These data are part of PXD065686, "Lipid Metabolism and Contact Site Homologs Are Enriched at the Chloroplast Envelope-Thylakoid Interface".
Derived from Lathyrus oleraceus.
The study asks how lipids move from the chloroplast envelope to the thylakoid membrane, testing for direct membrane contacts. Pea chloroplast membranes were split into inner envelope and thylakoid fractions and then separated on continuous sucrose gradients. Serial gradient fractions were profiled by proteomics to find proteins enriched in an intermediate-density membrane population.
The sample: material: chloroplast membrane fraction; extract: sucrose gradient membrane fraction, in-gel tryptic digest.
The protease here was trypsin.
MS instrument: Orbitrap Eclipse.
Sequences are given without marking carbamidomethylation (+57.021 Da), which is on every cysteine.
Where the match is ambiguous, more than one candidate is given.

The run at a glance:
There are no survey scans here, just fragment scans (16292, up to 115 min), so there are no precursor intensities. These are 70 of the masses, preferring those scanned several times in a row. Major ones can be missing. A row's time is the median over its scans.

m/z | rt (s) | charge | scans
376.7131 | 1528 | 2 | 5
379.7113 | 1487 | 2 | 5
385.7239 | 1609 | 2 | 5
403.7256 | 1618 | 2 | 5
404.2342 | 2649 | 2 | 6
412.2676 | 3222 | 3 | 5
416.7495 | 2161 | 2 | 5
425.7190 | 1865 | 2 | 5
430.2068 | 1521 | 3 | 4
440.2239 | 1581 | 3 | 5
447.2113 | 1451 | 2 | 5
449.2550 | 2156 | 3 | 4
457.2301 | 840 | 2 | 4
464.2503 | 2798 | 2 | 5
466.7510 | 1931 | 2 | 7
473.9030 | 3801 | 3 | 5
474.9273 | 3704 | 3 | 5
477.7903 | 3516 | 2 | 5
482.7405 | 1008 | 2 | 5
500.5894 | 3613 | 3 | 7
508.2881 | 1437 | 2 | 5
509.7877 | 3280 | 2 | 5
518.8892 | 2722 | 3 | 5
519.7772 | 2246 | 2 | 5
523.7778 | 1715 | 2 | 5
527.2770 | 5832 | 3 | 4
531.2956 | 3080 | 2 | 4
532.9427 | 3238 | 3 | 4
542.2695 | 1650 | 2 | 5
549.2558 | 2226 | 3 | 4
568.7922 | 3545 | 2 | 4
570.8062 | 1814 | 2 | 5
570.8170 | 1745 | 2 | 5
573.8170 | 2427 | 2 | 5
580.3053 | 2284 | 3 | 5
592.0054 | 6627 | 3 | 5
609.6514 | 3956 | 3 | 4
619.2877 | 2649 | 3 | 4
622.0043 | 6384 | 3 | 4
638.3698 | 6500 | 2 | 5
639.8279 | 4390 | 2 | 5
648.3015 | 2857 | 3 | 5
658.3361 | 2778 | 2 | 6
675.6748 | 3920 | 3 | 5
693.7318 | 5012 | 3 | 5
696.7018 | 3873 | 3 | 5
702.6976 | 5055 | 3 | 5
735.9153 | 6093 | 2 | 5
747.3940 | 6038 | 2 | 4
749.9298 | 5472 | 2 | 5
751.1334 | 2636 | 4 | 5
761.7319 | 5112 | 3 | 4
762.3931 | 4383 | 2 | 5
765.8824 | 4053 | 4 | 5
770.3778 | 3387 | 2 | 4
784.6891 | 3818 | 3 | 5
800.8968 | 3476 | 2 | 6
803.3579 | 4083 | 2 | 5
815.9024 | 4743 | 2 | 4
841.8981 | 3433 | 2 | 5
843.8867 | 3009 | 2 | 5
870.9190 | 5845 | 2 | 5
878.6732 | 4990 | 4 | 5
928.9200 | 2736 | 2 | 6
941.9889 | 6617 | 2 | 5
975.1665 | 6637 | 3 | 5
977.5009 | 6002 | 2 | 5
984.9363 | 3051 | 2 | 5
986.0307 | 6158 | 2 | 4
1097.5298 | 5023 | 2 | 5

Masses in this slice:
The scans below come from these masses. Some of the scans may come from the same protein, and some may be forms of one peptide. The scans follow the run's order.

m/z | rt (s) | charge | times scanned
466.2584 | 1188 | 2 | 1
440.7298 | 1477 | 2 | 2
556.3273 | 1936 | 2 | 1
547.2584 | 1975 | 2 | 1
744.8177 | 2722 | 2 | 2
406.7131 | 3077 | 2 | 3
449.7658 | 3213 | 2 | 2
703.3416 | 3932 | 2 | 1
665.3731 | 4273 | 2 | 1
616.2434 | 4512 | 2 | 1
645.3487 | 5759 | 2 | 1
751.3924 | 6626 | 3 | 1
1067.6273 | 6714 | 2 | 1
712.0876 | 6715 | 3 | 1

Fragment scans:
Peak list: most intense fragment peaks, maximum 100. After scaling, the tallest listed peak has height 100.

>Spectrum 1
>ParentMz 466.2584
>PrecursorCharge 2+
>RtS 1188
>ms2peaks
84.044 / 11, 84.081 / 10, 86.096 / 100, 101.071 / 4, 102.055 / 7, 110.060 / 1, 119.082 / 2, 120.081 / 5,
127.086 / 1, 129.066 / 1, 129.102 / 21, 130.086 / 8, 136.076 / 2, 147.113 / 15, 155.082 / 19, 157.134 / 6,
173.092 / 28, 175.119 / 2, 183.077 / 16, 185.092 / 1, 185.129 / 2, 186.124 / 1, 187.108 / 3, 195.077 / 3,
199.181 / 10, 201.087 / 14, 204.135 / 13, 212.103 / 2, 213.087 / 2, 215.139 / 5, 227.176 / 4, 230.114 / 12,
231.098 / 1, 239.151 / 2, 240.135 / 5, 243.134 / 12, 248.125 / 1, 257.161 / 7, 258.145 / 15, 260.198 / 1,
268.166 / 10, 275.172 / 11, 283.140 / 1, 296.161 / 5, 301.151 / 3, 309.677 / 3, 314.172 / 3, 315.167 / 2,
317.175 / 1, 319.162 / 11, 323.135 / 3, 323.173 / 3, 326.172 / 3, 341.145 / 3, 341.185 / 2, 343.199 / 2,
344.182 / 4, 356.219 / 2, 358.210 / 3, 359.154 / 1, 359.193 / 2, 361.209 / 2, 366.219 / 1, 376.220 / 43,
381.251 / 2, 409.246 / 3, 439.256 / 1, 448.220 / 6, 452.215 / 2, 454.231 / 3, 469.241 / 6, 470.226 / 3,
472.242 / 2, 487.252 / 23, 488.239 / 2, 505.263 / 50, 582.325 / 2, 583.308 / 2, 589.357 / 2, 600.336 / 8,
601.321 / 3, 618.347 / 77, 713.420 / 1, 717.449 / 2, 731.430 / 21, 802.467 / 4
Peak annotations:
y1	147.113
y2	275.172
y3	376.220
y4	505.263
y5	618.347
y5(2+)	309.677
y6	731.430
y6(2+)	366.219
y7	802.467
b2	201.087
b3	314.172
y1-18	129.102
y1-17	130.086
y2-18	257.161
y2-17	258.145
y3-18	358.210
y3-17	359.193
y4-18	487.252
y4-17	488.239
y5-18	600.336
y5-17	601.321
y6-18	713.420
b2-18	183.077
b3-18	296.161
b4-18	409.246
a1	102.055
a2	173.092
internal-AI-28	157.134
internal-AI	185.129
internal-IL-28	199.181
internal-TQ-18	212.103
internal-ET-18	213.087
internal-LE-28	215.139
internal-IL	227.176
internal-TQ	230.114
internal-ET	231.098
internal-LE	243.134
internal-LET-18	326.172
internal-ETQ-18	341.145
internal-LET	344.182
internal-ILE	356.219
internal-ETQ	359.154
internal-LETQ	472.242
imm E-18	84.044
imm K-17	84.081
imm L/I	86.096
imm Q	101.071
Suggested sequence: EAILETQK
Probability: 0.99
From: Thylakoid lumenal 17.9 kDa protein, chloroplastic (KIW84_051717, A0A9D5AB14)

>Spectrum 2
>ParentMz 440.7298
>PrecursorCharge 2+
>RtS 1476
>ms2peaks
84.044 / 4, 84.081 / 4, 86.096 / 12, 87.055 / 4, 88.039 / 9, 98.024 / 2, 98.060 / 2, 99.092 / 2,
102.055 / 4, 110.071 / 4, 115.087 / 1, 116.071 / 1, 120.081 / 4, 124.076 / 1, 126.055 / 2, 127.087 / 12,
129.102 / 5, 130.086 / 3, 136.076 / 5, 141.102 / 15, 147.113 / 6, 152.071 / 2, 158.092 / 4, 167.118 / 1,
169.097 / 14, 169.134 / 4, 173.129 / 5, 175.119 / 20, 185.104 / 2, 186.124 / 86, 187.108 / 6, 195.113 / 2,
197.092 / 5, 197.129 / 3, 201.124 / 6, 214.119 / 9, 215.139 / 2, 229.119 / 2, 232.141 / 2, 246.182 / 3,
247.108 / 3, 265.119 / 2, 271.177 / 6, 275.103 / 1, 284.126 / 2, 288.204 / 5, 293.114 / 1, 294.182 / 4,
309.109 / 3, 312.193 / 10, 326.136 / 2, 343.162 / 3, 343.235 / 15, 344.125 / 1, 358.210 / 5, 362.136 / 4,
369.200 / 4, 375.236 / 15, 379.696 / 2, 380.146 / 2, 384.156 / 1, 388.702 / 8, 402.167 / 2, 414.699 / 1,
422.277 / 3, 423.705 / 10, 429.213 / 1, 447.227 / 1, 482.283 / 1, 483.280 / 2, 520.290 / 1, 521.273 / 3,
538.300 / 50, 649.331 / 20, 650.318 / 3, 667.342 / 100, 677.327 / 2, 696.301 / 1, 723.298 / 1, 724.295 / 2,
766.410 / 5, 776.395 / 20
Peak annotations:
y1	175.119
y2	288.204
y3	375.236
y4	538.300
y5	667.342
y6	766.410
b2	214.119
b3	343.162
y1-17	158.092
y2-17	271.177
y3-17	358.210
y4-18	520.290
y4-17	521.273
y5-18	649.331
y5-17	650.318
b2-17	197.092
b3-17	326.136
a1	87.055
a2	186.124
internal-SI-28	173.129
internal-SI	201.124
internal-VE	229.119
internal-EY-28	265.119
internal-EY-18	275.103
internal-EY	293.114
internal-EYS-18	362.136
internal-EYS	380.146
imm E-18	84.044
imm L/I	86.096
imm E	102.055
imm Y	136.076
Suggested sequence: NVEYSIR
Probability: 0.99
From: PDZ domain-containing protein (KIW84_075429, A0A9D4VWN6)

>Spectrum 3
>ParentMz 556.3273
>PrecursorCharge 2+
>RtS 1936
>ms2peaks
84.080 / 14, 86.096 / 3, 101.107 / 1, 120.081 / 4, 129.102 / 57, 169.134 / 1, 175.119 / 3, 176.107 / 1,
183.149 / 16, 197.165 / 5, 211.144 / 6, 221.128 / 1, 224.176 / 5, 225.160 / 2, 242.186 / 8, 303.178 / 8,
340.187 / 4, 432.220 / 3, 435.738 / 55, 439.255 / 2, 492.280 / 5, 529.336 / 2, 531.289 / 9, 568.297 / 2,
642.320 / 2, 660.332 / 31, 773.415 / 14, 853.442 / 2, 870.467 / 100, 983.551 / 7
Peak annotations:
y1	175.119
y2	303.178
y3	432.220
y4	531.289
y5	660.332
y6	773.415
y7	870.467
y7(2+)	435.738
y8	983.551
y8(2+)	492.280
b2	242.186
y5-18	642.320
y7-17	853.442
b2-18	224.176
b2-17	225.160
a1	101.107
internal-LP-28	183.149
internal-LP	211.144
internal-PIE	340.187
internal-PIEV	439.255
internal-PIEVE	568.297
imm K-17	84.080
imm L/I	86.096
Suggested sequence: KLPIEVEQR
Probability: 0.99
From: PDZ domain-containing protein (KIW84_075429, A0A9D4VWN6)

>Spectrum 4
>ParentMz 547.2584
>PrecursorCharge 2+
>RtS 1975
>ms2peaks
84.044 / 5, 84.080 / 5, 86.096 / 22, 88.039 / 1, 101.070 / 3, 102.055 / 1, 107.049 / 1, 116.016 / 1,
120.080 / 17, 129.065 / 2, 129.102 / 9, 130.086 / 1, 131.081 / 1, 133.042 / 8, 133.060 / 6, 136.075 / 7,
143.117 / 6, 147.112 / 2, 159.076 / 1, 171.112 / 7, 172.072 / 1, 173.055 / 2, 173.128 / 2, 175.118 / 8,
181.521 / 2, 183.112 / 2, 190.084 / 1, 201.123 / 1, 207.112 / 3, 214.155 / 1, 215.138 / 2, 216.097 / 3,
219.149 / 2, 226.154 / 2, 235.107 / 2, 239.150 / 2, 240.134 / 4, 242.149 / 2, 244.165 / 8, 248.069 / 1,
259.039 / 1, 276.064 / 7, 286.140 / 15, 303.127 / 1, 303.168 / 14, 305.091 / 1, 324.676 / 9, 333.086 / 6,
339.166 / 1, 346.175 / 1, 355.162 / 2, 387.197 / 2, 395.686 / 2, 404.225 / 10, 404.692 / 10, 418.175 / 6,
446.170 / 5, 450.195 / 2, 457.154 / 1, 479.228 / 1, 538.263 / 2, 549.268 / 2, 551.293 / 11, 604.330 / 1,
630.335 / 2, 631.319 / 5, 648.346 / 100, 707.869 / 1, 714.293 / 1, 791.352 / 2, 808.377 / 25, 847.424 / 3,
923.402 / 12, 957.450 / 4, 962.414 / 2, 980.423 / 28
Peak annotations:
y1	175.118
y3	404.225
y4	551.293
y5	648.346
y5(2+)	324.676
y6	808.377
y6(2+)	404.692
y7	923.402
y8	980.423
b2	171.112
b3	286.140
b4	446.170
y3-17	387.197
y5-18	630.335
y5-17	631.319
y6-18(2+)	395.686
y8-18	962.414
a2	143.117
a4	418.175
internal-GD	173.055
internal-DC-28	248.069
internal-DC	276.064
internal-GDC	333.086
internal-PFT	346.175
imm Q-17	84.044
imm L/I	86.096
imm D	88.039
imm Q	101.070
imm F	120.080
imm C(cam)	133.042
Suggested sequence: LGDCPFTQR
Probability: 0.99
From: Glutathione S-transferase dhar3 (KIW84_053562, A0A9D4WTA4)

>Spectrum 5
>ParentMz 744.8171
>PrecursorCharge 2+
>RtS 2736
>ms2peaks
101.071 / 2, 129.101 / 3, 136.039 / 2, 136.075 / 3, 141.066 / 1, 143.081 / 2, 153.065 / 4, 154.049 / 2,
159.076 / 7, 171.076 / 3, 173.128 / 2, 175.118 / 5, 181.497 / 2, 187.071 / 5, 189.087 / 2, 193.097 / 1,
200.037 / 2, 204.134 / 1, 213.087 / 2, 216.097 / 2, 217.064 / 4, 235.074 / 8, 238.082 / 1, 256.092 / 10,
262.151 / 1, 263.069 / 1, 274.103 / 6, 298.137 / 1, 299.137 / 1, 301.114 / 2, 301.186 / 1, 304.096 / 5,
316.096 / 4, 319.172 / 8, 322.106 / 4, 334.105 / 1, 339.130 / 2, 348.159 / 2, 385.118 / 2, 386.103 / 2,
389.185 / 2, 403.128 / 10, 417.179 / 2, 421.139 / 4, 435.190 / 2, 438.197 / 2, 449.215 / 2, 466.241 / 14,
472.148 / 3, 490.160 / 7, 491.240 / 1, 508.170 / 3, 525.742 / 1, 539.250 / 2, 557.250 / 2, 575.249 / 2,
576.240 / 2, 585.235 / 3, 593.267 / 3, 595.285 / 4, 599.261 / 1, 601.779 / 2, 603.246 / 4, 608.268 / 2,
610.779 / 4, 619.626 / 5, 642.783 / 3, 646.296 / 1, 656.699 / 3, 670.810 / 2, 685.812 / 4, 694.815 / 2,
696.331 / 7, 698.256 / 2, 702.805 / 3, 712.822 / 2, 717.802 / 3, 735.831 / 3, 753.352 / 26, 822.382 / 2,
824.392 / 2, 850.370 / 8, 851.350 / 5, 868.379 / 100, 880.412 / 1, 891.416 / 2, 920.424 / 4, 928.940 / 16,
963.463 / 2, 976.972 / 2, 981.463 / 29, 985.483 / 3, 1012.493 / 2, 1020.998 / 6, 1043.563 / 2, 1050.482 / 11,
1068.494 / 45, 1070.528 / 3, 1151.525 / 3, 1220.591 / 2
Peak annotations:
y1	175.118
y2	262.151
y3	319.172
y4	466.241
y5	595.285
y6	696.331
y7	753.352
y8	868.379
y9	981.463
y9(2+)	491.240
y10	1068.494
y11(2+)	608.268
b2	187.071
b3	274.103
b4	421.139
b5	508.170
y4-17	449.215
y8-18	850.370
y8-17	851.350
y10-18	1050.482
y10-18(2+)	525.742
y11-64	1151.525
y11-18(2+)	599.261
y12-18(2+)	642.783
b3-18	256.092
b4-18	403.128
b5-18	490.160
b6-18	603.246
a2	159.076
precursor-64(2+)	712.822
internal-SM[Oxidation]-18	217.064
internal-SM[Oxidation]	235.074
internal-SM[Oxidation]S-18	304.096
internal-SM[Oxidation]S	322.106
internal-M[Oxidation]SL	348.159
internal-SM[Oxidation]SL	435.190
Suggested sequence: DASM[Oxidation]SLN[Deamidated]GTEFGSR
Probability: 0.99
From: RRM domain-containing protein (KIW84_030064, A0A9D5AYW5)

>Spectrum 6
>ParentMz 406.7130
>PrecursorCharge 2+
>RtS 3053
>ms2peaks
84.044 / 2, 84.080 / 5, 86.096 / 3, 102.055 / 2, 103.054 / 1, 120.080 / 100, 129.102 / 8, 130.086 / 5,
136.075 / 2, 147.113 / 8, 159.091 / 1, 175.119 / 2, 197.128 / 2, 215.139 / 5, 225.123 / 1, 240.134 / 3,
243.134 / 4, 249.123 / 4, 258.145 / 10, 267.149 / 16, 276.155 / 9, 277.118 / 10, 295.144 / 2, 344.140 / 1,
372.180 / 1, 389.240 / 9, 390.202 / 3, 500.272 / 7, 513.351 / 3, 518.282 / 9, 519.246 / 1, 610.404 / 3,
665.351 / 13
Peak annotations: no ion series assigned
Suggested sequence: no confident match

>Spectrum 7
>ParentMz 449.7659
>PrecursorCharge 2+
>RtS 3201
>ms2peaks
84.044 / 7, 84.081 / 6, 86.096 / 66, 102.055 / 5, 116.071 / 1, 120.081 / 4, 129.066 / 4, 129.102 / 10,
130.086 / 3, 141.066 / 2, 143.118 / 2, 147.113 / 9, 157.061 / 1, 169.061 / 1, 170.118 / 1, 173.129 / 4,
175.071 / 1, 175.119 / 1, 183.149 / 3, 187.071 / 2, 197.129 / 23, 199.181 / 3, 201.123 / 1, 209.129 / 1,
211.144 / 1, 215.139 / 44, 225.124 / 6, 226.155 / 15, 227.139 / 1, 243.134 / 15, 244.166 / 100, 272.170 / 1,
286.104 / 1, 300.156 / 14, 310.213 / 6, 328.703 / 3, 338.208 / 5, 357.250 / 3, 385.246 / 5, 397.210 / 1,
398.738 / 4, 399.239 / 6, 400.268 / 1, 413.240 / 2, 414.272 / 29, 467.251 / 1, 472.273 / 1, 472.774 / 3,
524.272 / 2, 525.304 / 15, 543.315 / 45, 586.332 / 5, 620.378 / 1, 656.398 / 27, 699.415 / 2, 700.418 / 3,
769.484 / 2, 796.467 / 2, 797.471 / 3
Peak annotations:
y1	147.113
y2	244.166
y3	357.250
y4	414.272
y5	543.315
y6	656.398
y6(2+)	328.703
y7	769.484
y7(2+)	385.246
b2	243.134
y1-18	129.102
y1-17	130.086
y2-18	226.155
y2-17	227.139
y5-18	525.304
b2-18	225.124
b3-18	338.208
b4-18	467.251
b5-18	524.272
a1	102.055
a2	215.139
internal-EG-18	169.061
internal-LP-28	183.149
internal-EG	187.071
internal-LP	211.144
internal-IEG	300.156
internal-EGLP	397.210
internal-LIEG	413.240
imm E-18	84.044
imm K-17	84.081
imm L/I	86.096
Suggested sequence: ELIEGLPK
Probability: 0.99
From: 60S ribosomal protein L12 (KIW84_011434, A0A9D5BEX2)

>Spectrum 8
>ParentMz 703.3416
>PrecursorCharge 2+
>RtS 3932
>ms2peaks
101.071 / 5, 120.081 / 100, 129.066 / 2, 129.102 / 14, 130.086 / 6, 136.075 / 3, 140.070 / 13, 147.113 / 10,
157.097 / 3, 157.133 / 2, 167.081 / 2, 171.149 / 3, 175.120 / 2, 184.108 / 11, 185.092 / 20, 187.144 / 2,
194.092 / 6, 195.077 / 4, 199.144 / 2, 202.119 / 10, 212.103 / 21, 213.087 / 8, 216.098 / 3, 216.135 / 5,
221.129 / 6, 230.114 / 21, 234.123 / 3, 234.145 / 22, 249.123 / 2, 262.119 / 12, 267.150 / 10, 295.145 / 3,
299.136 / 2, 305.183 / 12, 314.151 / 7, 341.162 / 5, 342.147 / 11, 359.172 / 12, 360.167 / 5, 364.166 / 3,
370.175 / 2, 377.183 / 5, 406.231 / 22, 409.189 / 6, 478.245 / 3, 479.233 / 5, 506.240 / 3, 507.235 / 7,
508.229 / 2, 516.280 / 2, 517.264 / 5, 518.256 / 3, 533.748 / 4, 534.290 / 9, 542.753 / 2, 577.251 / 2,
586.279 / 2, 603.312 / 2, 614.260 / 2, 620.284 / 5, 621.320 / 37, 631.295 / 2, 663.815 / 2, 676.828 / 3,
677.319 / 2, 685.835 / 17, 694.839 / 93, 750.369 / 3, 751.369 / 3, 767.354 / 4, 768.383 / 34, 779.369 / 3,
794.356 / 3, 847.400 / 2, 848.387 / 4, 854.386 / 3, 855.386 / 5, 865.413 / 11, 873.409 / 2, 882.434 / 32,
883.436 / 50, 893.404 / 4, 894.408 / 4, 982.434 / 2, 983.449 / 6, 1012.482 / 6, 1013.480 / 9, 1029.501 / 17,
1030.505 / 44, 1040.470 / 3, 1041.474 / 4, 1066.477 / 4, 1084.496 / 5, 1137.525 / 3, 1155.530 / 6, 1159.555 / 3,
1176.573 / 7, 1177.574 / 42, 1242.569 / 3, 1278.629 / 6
Peak annotations:
y1	147.113
y2	234.145
y3	305.183
y4	406.231
y5	534.290
y6	621.320
y7	768.383
y8	882.434
y9	1029.501
y10	1176.573
b2	230.114
b3	377.183
y1-18	129.102
y1-17	130.086
y2-18	216.135
y5-18	516.280
y5-17	517.264
y6-18	603.312
y7-17	751.369
y8-17	865.413
y9-17	1012.482
y10-17	1159.555
b2-18	212.103
b2-17	213.087
b3-18	359.172
b4-18	506.240
b5-18	620.284
b6-18	767.354
b7-18	854.386
b8-18	982.434
a1	101.071
a2	202.119
internal-SQ	216.098
internal-TF-28	221.129
internal-FN-28	234.123
internal-TF	249.123
internal-FN	262.119
internal-FF-28	267.150
internal-FF	295.145
internal-FFN	409.189
imm F	120.081
Suggested sequence: QTFFNFSQTASK
Probability: 0.99
From: PDZ domain-containing protein (KIW84_075429, A0A9D4VWN6)

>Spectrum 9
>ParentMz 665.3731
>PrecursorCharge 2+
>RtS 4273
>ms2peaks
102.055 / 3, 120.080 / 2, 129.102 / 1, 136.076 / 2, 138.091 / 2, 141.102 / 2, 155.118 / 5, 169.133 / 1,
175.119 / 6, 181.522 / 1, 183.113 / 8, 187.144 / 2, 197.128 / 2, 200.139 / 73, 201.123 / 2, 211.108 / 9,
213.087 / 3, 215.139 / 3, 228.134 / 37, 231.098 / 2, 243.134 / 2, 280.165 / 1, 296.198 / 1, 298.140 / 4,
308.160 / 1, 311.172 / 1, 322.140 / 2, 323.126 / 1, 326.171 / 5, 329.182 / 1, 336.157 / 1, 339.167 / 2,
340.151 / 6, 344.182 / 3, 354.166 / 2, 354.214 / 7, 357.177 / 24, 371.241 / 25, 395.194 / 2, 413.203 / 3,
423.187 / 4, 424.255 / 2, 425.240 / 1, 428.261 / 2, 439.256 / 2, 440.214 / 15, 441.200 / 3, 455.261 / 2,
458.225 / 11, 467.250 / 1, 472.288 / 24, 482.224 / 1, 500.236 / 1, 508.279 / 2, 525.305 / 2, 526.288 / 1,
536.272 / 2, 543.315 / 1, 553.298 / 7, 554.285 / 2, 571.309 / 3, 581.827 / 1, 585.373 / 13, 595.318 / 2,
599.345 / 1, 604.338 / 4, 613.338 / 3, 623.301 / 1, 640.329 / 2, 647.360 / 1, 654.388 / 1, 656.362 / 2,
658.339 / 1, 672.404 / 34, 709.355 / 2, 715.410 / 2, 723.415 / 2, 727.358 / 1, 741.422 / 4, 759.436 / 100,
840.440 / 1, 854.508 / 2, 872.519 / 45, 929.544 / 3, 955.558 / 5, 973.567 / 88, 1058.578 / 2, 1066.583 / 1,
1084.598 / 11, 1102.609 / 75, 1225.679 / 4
Peak annotations:
y1	175.119
y3	371.241
y4	472.288
y5	585.373
y6	672.404
y7	759.436
y8	872.519
y9	973.567
y10	1102.609
b2	228.134
b3	357.177
b4	458.225
b5	571.309
b6	658.339
y3-17	354.214
y4-17	455.261
y6-18	654.388
y7-18	741.422
y8-18	854.508
y9-18	955.558
y10-18	1084.598
y11-18(2+)	599.345
b2-17	211.108
b3-18	339.167
b3-17	340.151
b4-18	440.214
b4-17	441.200
b5-18	553.298
b5-17	554.285
b6-18	640.329
b7-18	727.358
b8-18	840.440
a2	200.139
a3	329.182
a5	543.315
precursor-18(2+)	656.362
internal-PV-28	169.133
internal-LS-18	183.113
internal-TL-28	187.144
internal-PV	197.128
internal-LS	201.123
internal-ET-18	213.087
internal-TL	215.139
internal-ET	231.098
internal-LE	243.134
internal-LET-18	326.171
internal-LET	344.182
imm E	102.055
Suggested sequence: NLETLSSLTPVR
Probability: 0.99
From: RRM domain-containing protein (KIW84_030064, A0A9D5AYW5)

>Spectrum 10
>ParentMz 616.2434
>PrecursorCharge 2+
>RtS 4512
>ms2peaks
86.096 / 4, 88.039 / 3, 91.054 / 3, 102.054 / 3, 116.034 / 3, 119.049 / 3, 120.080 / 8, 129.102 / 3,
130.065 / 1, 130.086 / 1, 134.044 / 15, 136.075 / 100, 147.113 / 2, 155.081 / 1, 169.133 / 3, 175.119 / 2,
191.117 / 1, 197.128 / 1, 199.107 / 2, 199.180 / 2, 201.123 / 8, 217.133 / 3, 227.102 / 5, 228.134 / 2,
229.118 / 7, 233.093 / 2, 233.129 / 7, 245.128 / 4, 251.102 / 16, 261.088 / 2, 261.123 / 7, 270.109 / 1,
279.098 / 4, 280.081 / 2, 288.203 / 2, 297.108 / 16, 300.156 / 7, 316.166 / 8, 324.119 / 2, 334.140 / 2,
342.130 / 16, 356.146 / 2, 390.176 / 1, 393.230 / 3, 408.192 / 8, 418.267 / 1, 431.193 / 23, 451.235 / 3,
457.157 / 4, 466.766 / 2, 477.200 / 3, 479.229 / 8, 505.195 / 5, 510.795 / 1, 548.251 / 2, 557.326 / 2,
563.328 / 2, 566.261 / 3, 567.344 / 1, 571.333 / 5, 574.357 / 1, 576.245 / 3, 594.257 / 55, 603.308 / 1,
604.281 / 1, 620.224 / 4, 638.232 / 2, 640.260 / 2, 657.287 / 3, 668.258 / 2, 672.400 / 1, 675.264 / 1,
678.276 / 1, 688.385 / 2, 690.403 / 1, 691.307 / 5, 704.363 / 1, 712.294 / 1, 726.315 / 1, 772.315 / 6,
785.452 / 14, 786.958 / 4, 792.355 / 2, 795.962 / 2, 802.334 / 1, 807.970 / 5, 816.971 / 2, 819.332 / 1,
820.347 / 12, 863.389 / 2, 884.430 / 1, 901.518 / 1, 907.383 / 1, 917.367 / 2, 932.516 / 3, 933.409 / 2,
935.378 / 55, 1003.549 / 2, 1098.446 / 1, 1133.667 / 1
Peak annotations:
y1	134.044
y2	297.108
y5	638.232
b2	261.123
b3	408.192
b4	479.229
b5	594.257
b6	691.307
b7	820.347
b8	935.378
b9	1098.446
y1-18	116.034
y2-18	279.098
y5-18	620.224
b3-18	390.176
b5-18	576.245
b7-18	802.334
b8-18	917.367
a2	233.129
a4	451.235
a5	566.261
a7	792.355
a8	907.383
internal-PE-28	199.107
internal-PF-28	217.133
internal-PE	227.102
internal-PF	245.128
internal-PFA	316.166
internal-DPE-18	324.119
internal-FAD	334.140
internal-DPE	342.130
internal-PFAD	431.193
internal-DPED	457.157
internal-PEDY	505.195
internal-PFADPE	657.287
imm D	88.039
imm E	102.054
imm F	120.080
imm Y	136.075
Suggested sequence: YPFADPEDYD
Probability: 0.95
From: NAD(P)H-quinone oxidoreductase subunit L, chloroplastic (KIW84_072068, A0A9D4ZTW4)

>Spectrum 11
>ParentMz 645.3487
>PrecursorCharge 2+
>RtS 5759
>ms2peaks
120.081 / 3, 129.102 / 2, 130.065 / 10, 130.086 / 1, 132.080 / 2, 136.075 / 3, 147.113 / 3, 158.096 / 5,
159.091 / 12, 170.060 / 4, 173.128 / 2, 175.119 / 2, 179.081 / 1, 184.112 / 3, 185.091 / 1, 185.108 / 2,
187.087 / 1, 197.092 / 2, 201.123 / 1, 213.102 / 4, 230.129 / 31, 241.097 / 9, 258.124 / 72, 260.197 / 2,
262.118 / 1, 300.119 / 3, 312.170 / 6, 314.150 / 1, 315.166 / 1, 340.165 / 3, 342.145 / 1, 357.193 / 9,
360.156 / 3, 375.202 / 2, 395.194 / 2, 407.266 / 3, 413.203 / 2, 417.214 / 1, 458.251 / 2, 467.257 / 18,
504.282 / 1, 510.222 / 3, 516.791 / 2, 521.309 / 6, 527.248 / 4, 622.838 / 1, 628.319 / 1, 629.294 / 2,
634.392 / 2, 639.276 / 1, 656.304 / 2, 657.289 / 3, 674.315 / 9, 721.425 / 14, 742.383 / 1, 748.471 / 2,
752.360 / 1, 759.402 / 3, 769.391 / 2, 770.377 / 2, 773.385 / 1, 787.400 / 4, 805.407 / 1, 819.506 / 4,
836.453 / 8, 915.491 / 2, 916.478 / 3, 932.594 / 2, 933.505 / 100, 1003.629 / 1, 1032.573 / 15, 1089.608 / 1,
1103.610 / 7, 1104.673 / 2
Peak annotations:
y1	147.113
y2	260.197
y3	407.266
y4	521.309
y5	634.392
y6	721.425
y7	836.453
y8	933.505
y8(2+)	467.257
y9	1032.573
y9(2+)	516.791
y10	1103.610
b2	258.124
b3	357.193
b6	656.304
b7	769.391
y1-18	129.102
y1-17	130.086
y4-17	504.282
y8-18	915.491
y8-17	916.478
y8-18(2+)	458.251
a2	230.129
internal-SL-28	173.128
internal-SL	201.123
internal-NF	262.118
internal-PDS	300.119
internal-SLN	315.166
internal-LNF	375.202
internal-PDSL	413.203
internal-PDSLN	527.248
internal-PDSLNF	674.315
imm F	120.081
imm W	159.091
Suggested sequence: WAVPDSLNFLK
Probability: 0.99
From: Glutathione S-transferase dhar3 (KIW84_053562, A0A9D4WTA4)

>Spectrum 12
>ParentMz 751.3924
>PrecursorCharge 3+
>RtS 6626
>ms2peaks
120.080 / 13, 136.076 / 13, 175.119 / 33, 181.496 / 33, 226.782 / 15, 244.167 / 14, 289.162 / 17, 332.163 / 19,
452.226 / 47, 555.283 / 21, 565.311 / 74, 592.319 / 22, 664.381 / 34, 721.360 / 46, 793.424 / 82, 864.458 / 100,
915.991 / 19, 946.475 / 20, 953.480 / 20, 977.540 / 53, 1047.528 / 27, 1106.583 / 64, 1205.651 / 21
Peak annotations:
y1	175.119
y2	289.162
y3	452.226
y4	565.311
y5	664.381
y6	793.424
y7	864.458
y8	977.540
y9	1106.583
y10	1205.651
b3	332.163
b5	592.319
b6	721.360
b9	946.475
b10	1047.528
internal-PAGTVE	555.283
imm F	120.080
imm Y	136.076
Suggested sequence: LAM[Oxidation]LFEPAGTVEIAEVIYNR
Probability: 0.99
From: RRM domain-containing protein (KIW84_053485, A0A9D4WST4)

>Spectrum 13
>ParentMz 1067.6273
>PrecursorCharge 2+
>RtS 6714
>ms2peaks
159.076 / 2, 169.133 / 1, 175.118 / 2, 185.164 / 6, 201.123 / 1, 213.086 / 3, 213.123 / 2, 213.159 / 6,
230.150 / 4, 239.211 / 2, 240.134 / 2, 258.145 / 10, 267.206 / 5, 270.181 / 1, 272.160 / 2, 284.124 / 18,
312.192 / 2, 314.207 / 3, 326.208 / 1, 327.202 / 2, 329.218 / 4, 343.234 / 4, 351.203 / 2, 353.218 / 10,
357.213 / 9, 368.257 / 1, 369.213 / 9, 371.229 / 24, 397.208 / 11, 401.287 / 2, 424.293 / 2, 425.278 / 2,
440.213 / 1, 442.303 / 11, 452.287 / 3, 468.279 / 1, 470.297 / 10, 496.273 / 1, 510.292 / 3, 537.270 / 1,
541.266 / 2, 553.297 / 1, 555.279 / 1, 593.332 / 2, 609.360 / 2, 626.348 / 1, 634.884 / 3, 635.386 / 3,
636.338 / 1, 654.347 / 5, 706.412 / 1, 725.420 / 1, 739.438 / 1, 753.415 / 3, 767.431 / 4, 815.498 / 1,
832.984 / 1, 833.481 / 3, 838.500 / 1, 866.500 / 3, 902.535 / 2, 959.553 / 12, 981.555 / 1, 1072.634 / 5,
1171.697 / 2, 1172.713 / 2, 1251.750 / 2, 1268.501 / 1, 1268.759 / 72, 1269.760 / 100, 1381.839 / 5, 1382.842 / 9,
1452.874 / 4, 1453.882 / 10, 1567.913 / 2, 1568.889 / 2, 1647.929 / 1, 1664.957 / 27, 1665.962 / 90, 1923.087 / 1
Peak annotations:
y1	175.118
y3	401.287
y7	815.498
y8	902.535
y9	959.553
y10	1072.634
y11	1171.697
y12	1268.759
y12(2+)	634.884
y13	1381.839
y14	1452.874
y15	1567.913
y16	1664.957
y16(2+)	832.984
b2	213.159
b3	314.207
b4	371.229
b5	470.297
b8	753.415
b9	866.500
y16-17	1647.929
b4-18	353.218
b5-18	452.287
a2	185.164
a4	343.234
a5	442.303
a8	725.420
a9	838.500
internal-VTG-18	240.134
internal-VTG	258.145
internal-VIG	270.181
internal-PDA	284.124
internal-VTGV	357.213
internal-PDAI	397.208
internal-PDAIPV	593.332
y12(2+)+i	635.386
y12+i	1269.760
Suggested sequence: IVTGVPDAIPVIGSSVVELLR
Probability: 0.99
From: Cytochrome b6 (petB, D5MAM0)

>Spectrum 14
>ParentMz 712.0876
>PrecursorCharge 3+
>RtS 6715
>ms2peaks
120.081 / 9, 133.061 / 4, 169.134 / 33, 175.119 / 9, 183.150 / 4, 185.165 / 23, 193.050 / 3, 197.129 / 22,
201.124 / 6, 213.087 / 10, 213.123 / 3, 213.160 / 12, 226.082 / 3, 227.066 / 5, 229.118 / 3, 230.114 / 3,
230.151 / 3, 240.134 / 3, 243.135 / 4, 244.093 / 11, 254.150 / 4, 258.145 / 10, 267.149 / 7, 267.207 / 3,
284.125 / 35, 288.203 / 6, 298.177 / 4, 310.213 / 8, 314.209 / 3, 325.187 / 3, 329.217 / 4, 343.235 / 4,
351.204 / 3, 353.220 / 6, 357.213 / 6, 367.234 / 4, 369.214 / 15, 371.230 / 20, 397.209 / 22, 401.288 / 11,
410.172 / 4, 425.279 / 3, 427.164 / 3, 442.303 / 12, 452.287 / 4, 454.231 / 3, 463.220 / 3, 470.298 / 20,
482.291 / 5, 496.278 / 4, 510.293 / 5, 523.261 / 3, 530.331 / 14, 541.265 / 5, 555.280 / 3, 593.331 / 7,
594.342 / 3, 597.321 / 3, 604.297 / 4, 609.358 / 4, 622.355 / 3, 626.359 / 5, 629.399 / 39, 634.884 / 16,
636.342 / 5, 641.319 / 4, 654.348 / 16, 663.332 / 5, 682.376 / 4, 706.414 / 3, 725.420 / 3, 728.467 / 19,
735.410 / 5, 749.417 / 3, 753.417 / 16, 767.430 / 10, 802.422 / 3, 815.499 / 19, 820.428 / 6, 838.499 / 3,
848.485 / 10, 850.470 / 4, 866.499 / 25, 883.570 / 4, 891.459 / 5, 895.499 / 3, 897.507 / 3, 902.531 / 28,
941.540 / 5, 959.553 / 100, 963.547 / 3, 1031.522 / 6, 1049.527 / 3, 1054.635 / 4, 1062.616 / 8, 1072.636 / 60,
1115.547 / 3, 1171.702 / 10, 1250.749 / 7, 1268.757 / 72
The same neutral mass as scan 13, in a different charge state and at about the same time. Recurring here: scan 13's y3, y7, y8, y9, y10, y11, y12 and y12(2+).
Peak annotations:
y1	175.119
y2	288.203
y3	401.288
y4	530.331
y5	629.399
y6	728.467
y7	815.499
y8	902.531
y9	959.553
y10	1072.636
y11	1171.702
y12	1268.757
y12(2+)	634.884
b2	213.160
b3	314.209
b4	371.230
b5	470.298
b7	682.376
b8	753.417
b9	866.499
b10	963.547
b11	1062.616
y9-18	941.540
y10-18	1054.635
y12-18	1250.749
b4-18	353.220
b5-18	452.287
b8-18	735.410
b9-18	848.485
a2	185.165
a4	343.235
a5	442.303
a8	725.420
a9	838.499
precursor-17(3+)	706.414
internal-VP-28	169.134
internal-VP	197.129
internal-VT	201.124
internal-PD	213.087
internal-VE	229.118
internal-VTG-18	240.134
internal-EL	243.135
internal-GVP	254.150
internal-VTG	258.145
internal-PDA	284.125
internal-IPV	310.213
internal-VTGV	357.213
internal-PVIG	367.234
internal-PDAI	397.209
internal-PDAIPV	593.331
Suggested sequence: IVTGVPDAIPVIGSSVVELLR
Probability: 0.99
From: Cytochrome b6 (petB, D5MAM0)

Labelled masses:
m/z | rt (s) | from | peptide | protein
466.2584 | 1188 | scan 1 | EAILETQK | Thylakoid lumenal 17.9 kDa protein, chloroplastic (A0A9D5AB14)
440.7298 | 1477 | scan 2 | NVEYSIR | PDZ domain-containing protein (A0A9D4VWN6)
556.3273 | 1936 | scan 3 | KLPIEVEQR | PDZ domain-containing protein (A0A9D4VWN6)
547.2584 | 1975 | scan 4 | LGDCPFTQR | Glutathione S-transferase dhar3 (A0A9D4WTA4)
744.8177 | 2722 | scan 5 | DASM[Oxidation]SLN[Deamidated]GTEFGSR | RRM domain-containing protein (A0A9D5AYW5)
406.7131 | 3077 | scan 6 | no label | -
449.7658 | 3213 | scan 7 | ELIEGLPK | 60S ribosomal protein L12 (A0A9D5BEX2)
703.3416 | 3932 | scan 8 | QTFFNFSQTASK | PDZ domain-containing protein (A0A9D4VWN6)
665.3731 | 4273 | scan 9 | NLETLSSLTPVR | RRM domain-containing protein (A0A9D5AYW5)
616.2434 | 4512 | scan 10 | YPFADPEDYD | NAD(P)H-quinone oxidoreductase subunit L, chloroplastic (A0A9D4ZTW4)
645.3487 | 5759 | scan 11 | WAVPDSLNFLK | Glutathione S-transferase dhar3 (A0A9D4WTA4)
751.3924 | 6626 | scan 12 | LAM[Oxidation]LFEPAGTVEIAEVIYNR | RRM domain-containing protein (A0A9D4WST4)
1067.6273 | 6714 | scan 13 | IVTGVPDAIPVIGSSVVELLR | petB
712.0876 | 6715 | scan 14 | IVTGVPDAIPVIGSSVVELLR | petB

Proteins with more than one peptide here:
- Scans 2, 3 and 8: 3 peptides of PDZ domain-containing protein (KIW84_075429, A0A9D4VWN6). These scans cover residues 136-142, 336-347 and 409-417 of its 448 residues.
- Scans 4 and 11: 2 peptides of Glutathione S-transferase dhar3 (KIW84_053562, A0A9D4WTA4). These scans cover residues 69-77 and 222-232 of its 264 residues.
- Scans 5 and 9: 2 peptides of RRM domain-containing protein (KIW84_030064, A0A9D5AYW5). These scans cover residues 171-182 and 245-258 of its 271 residues.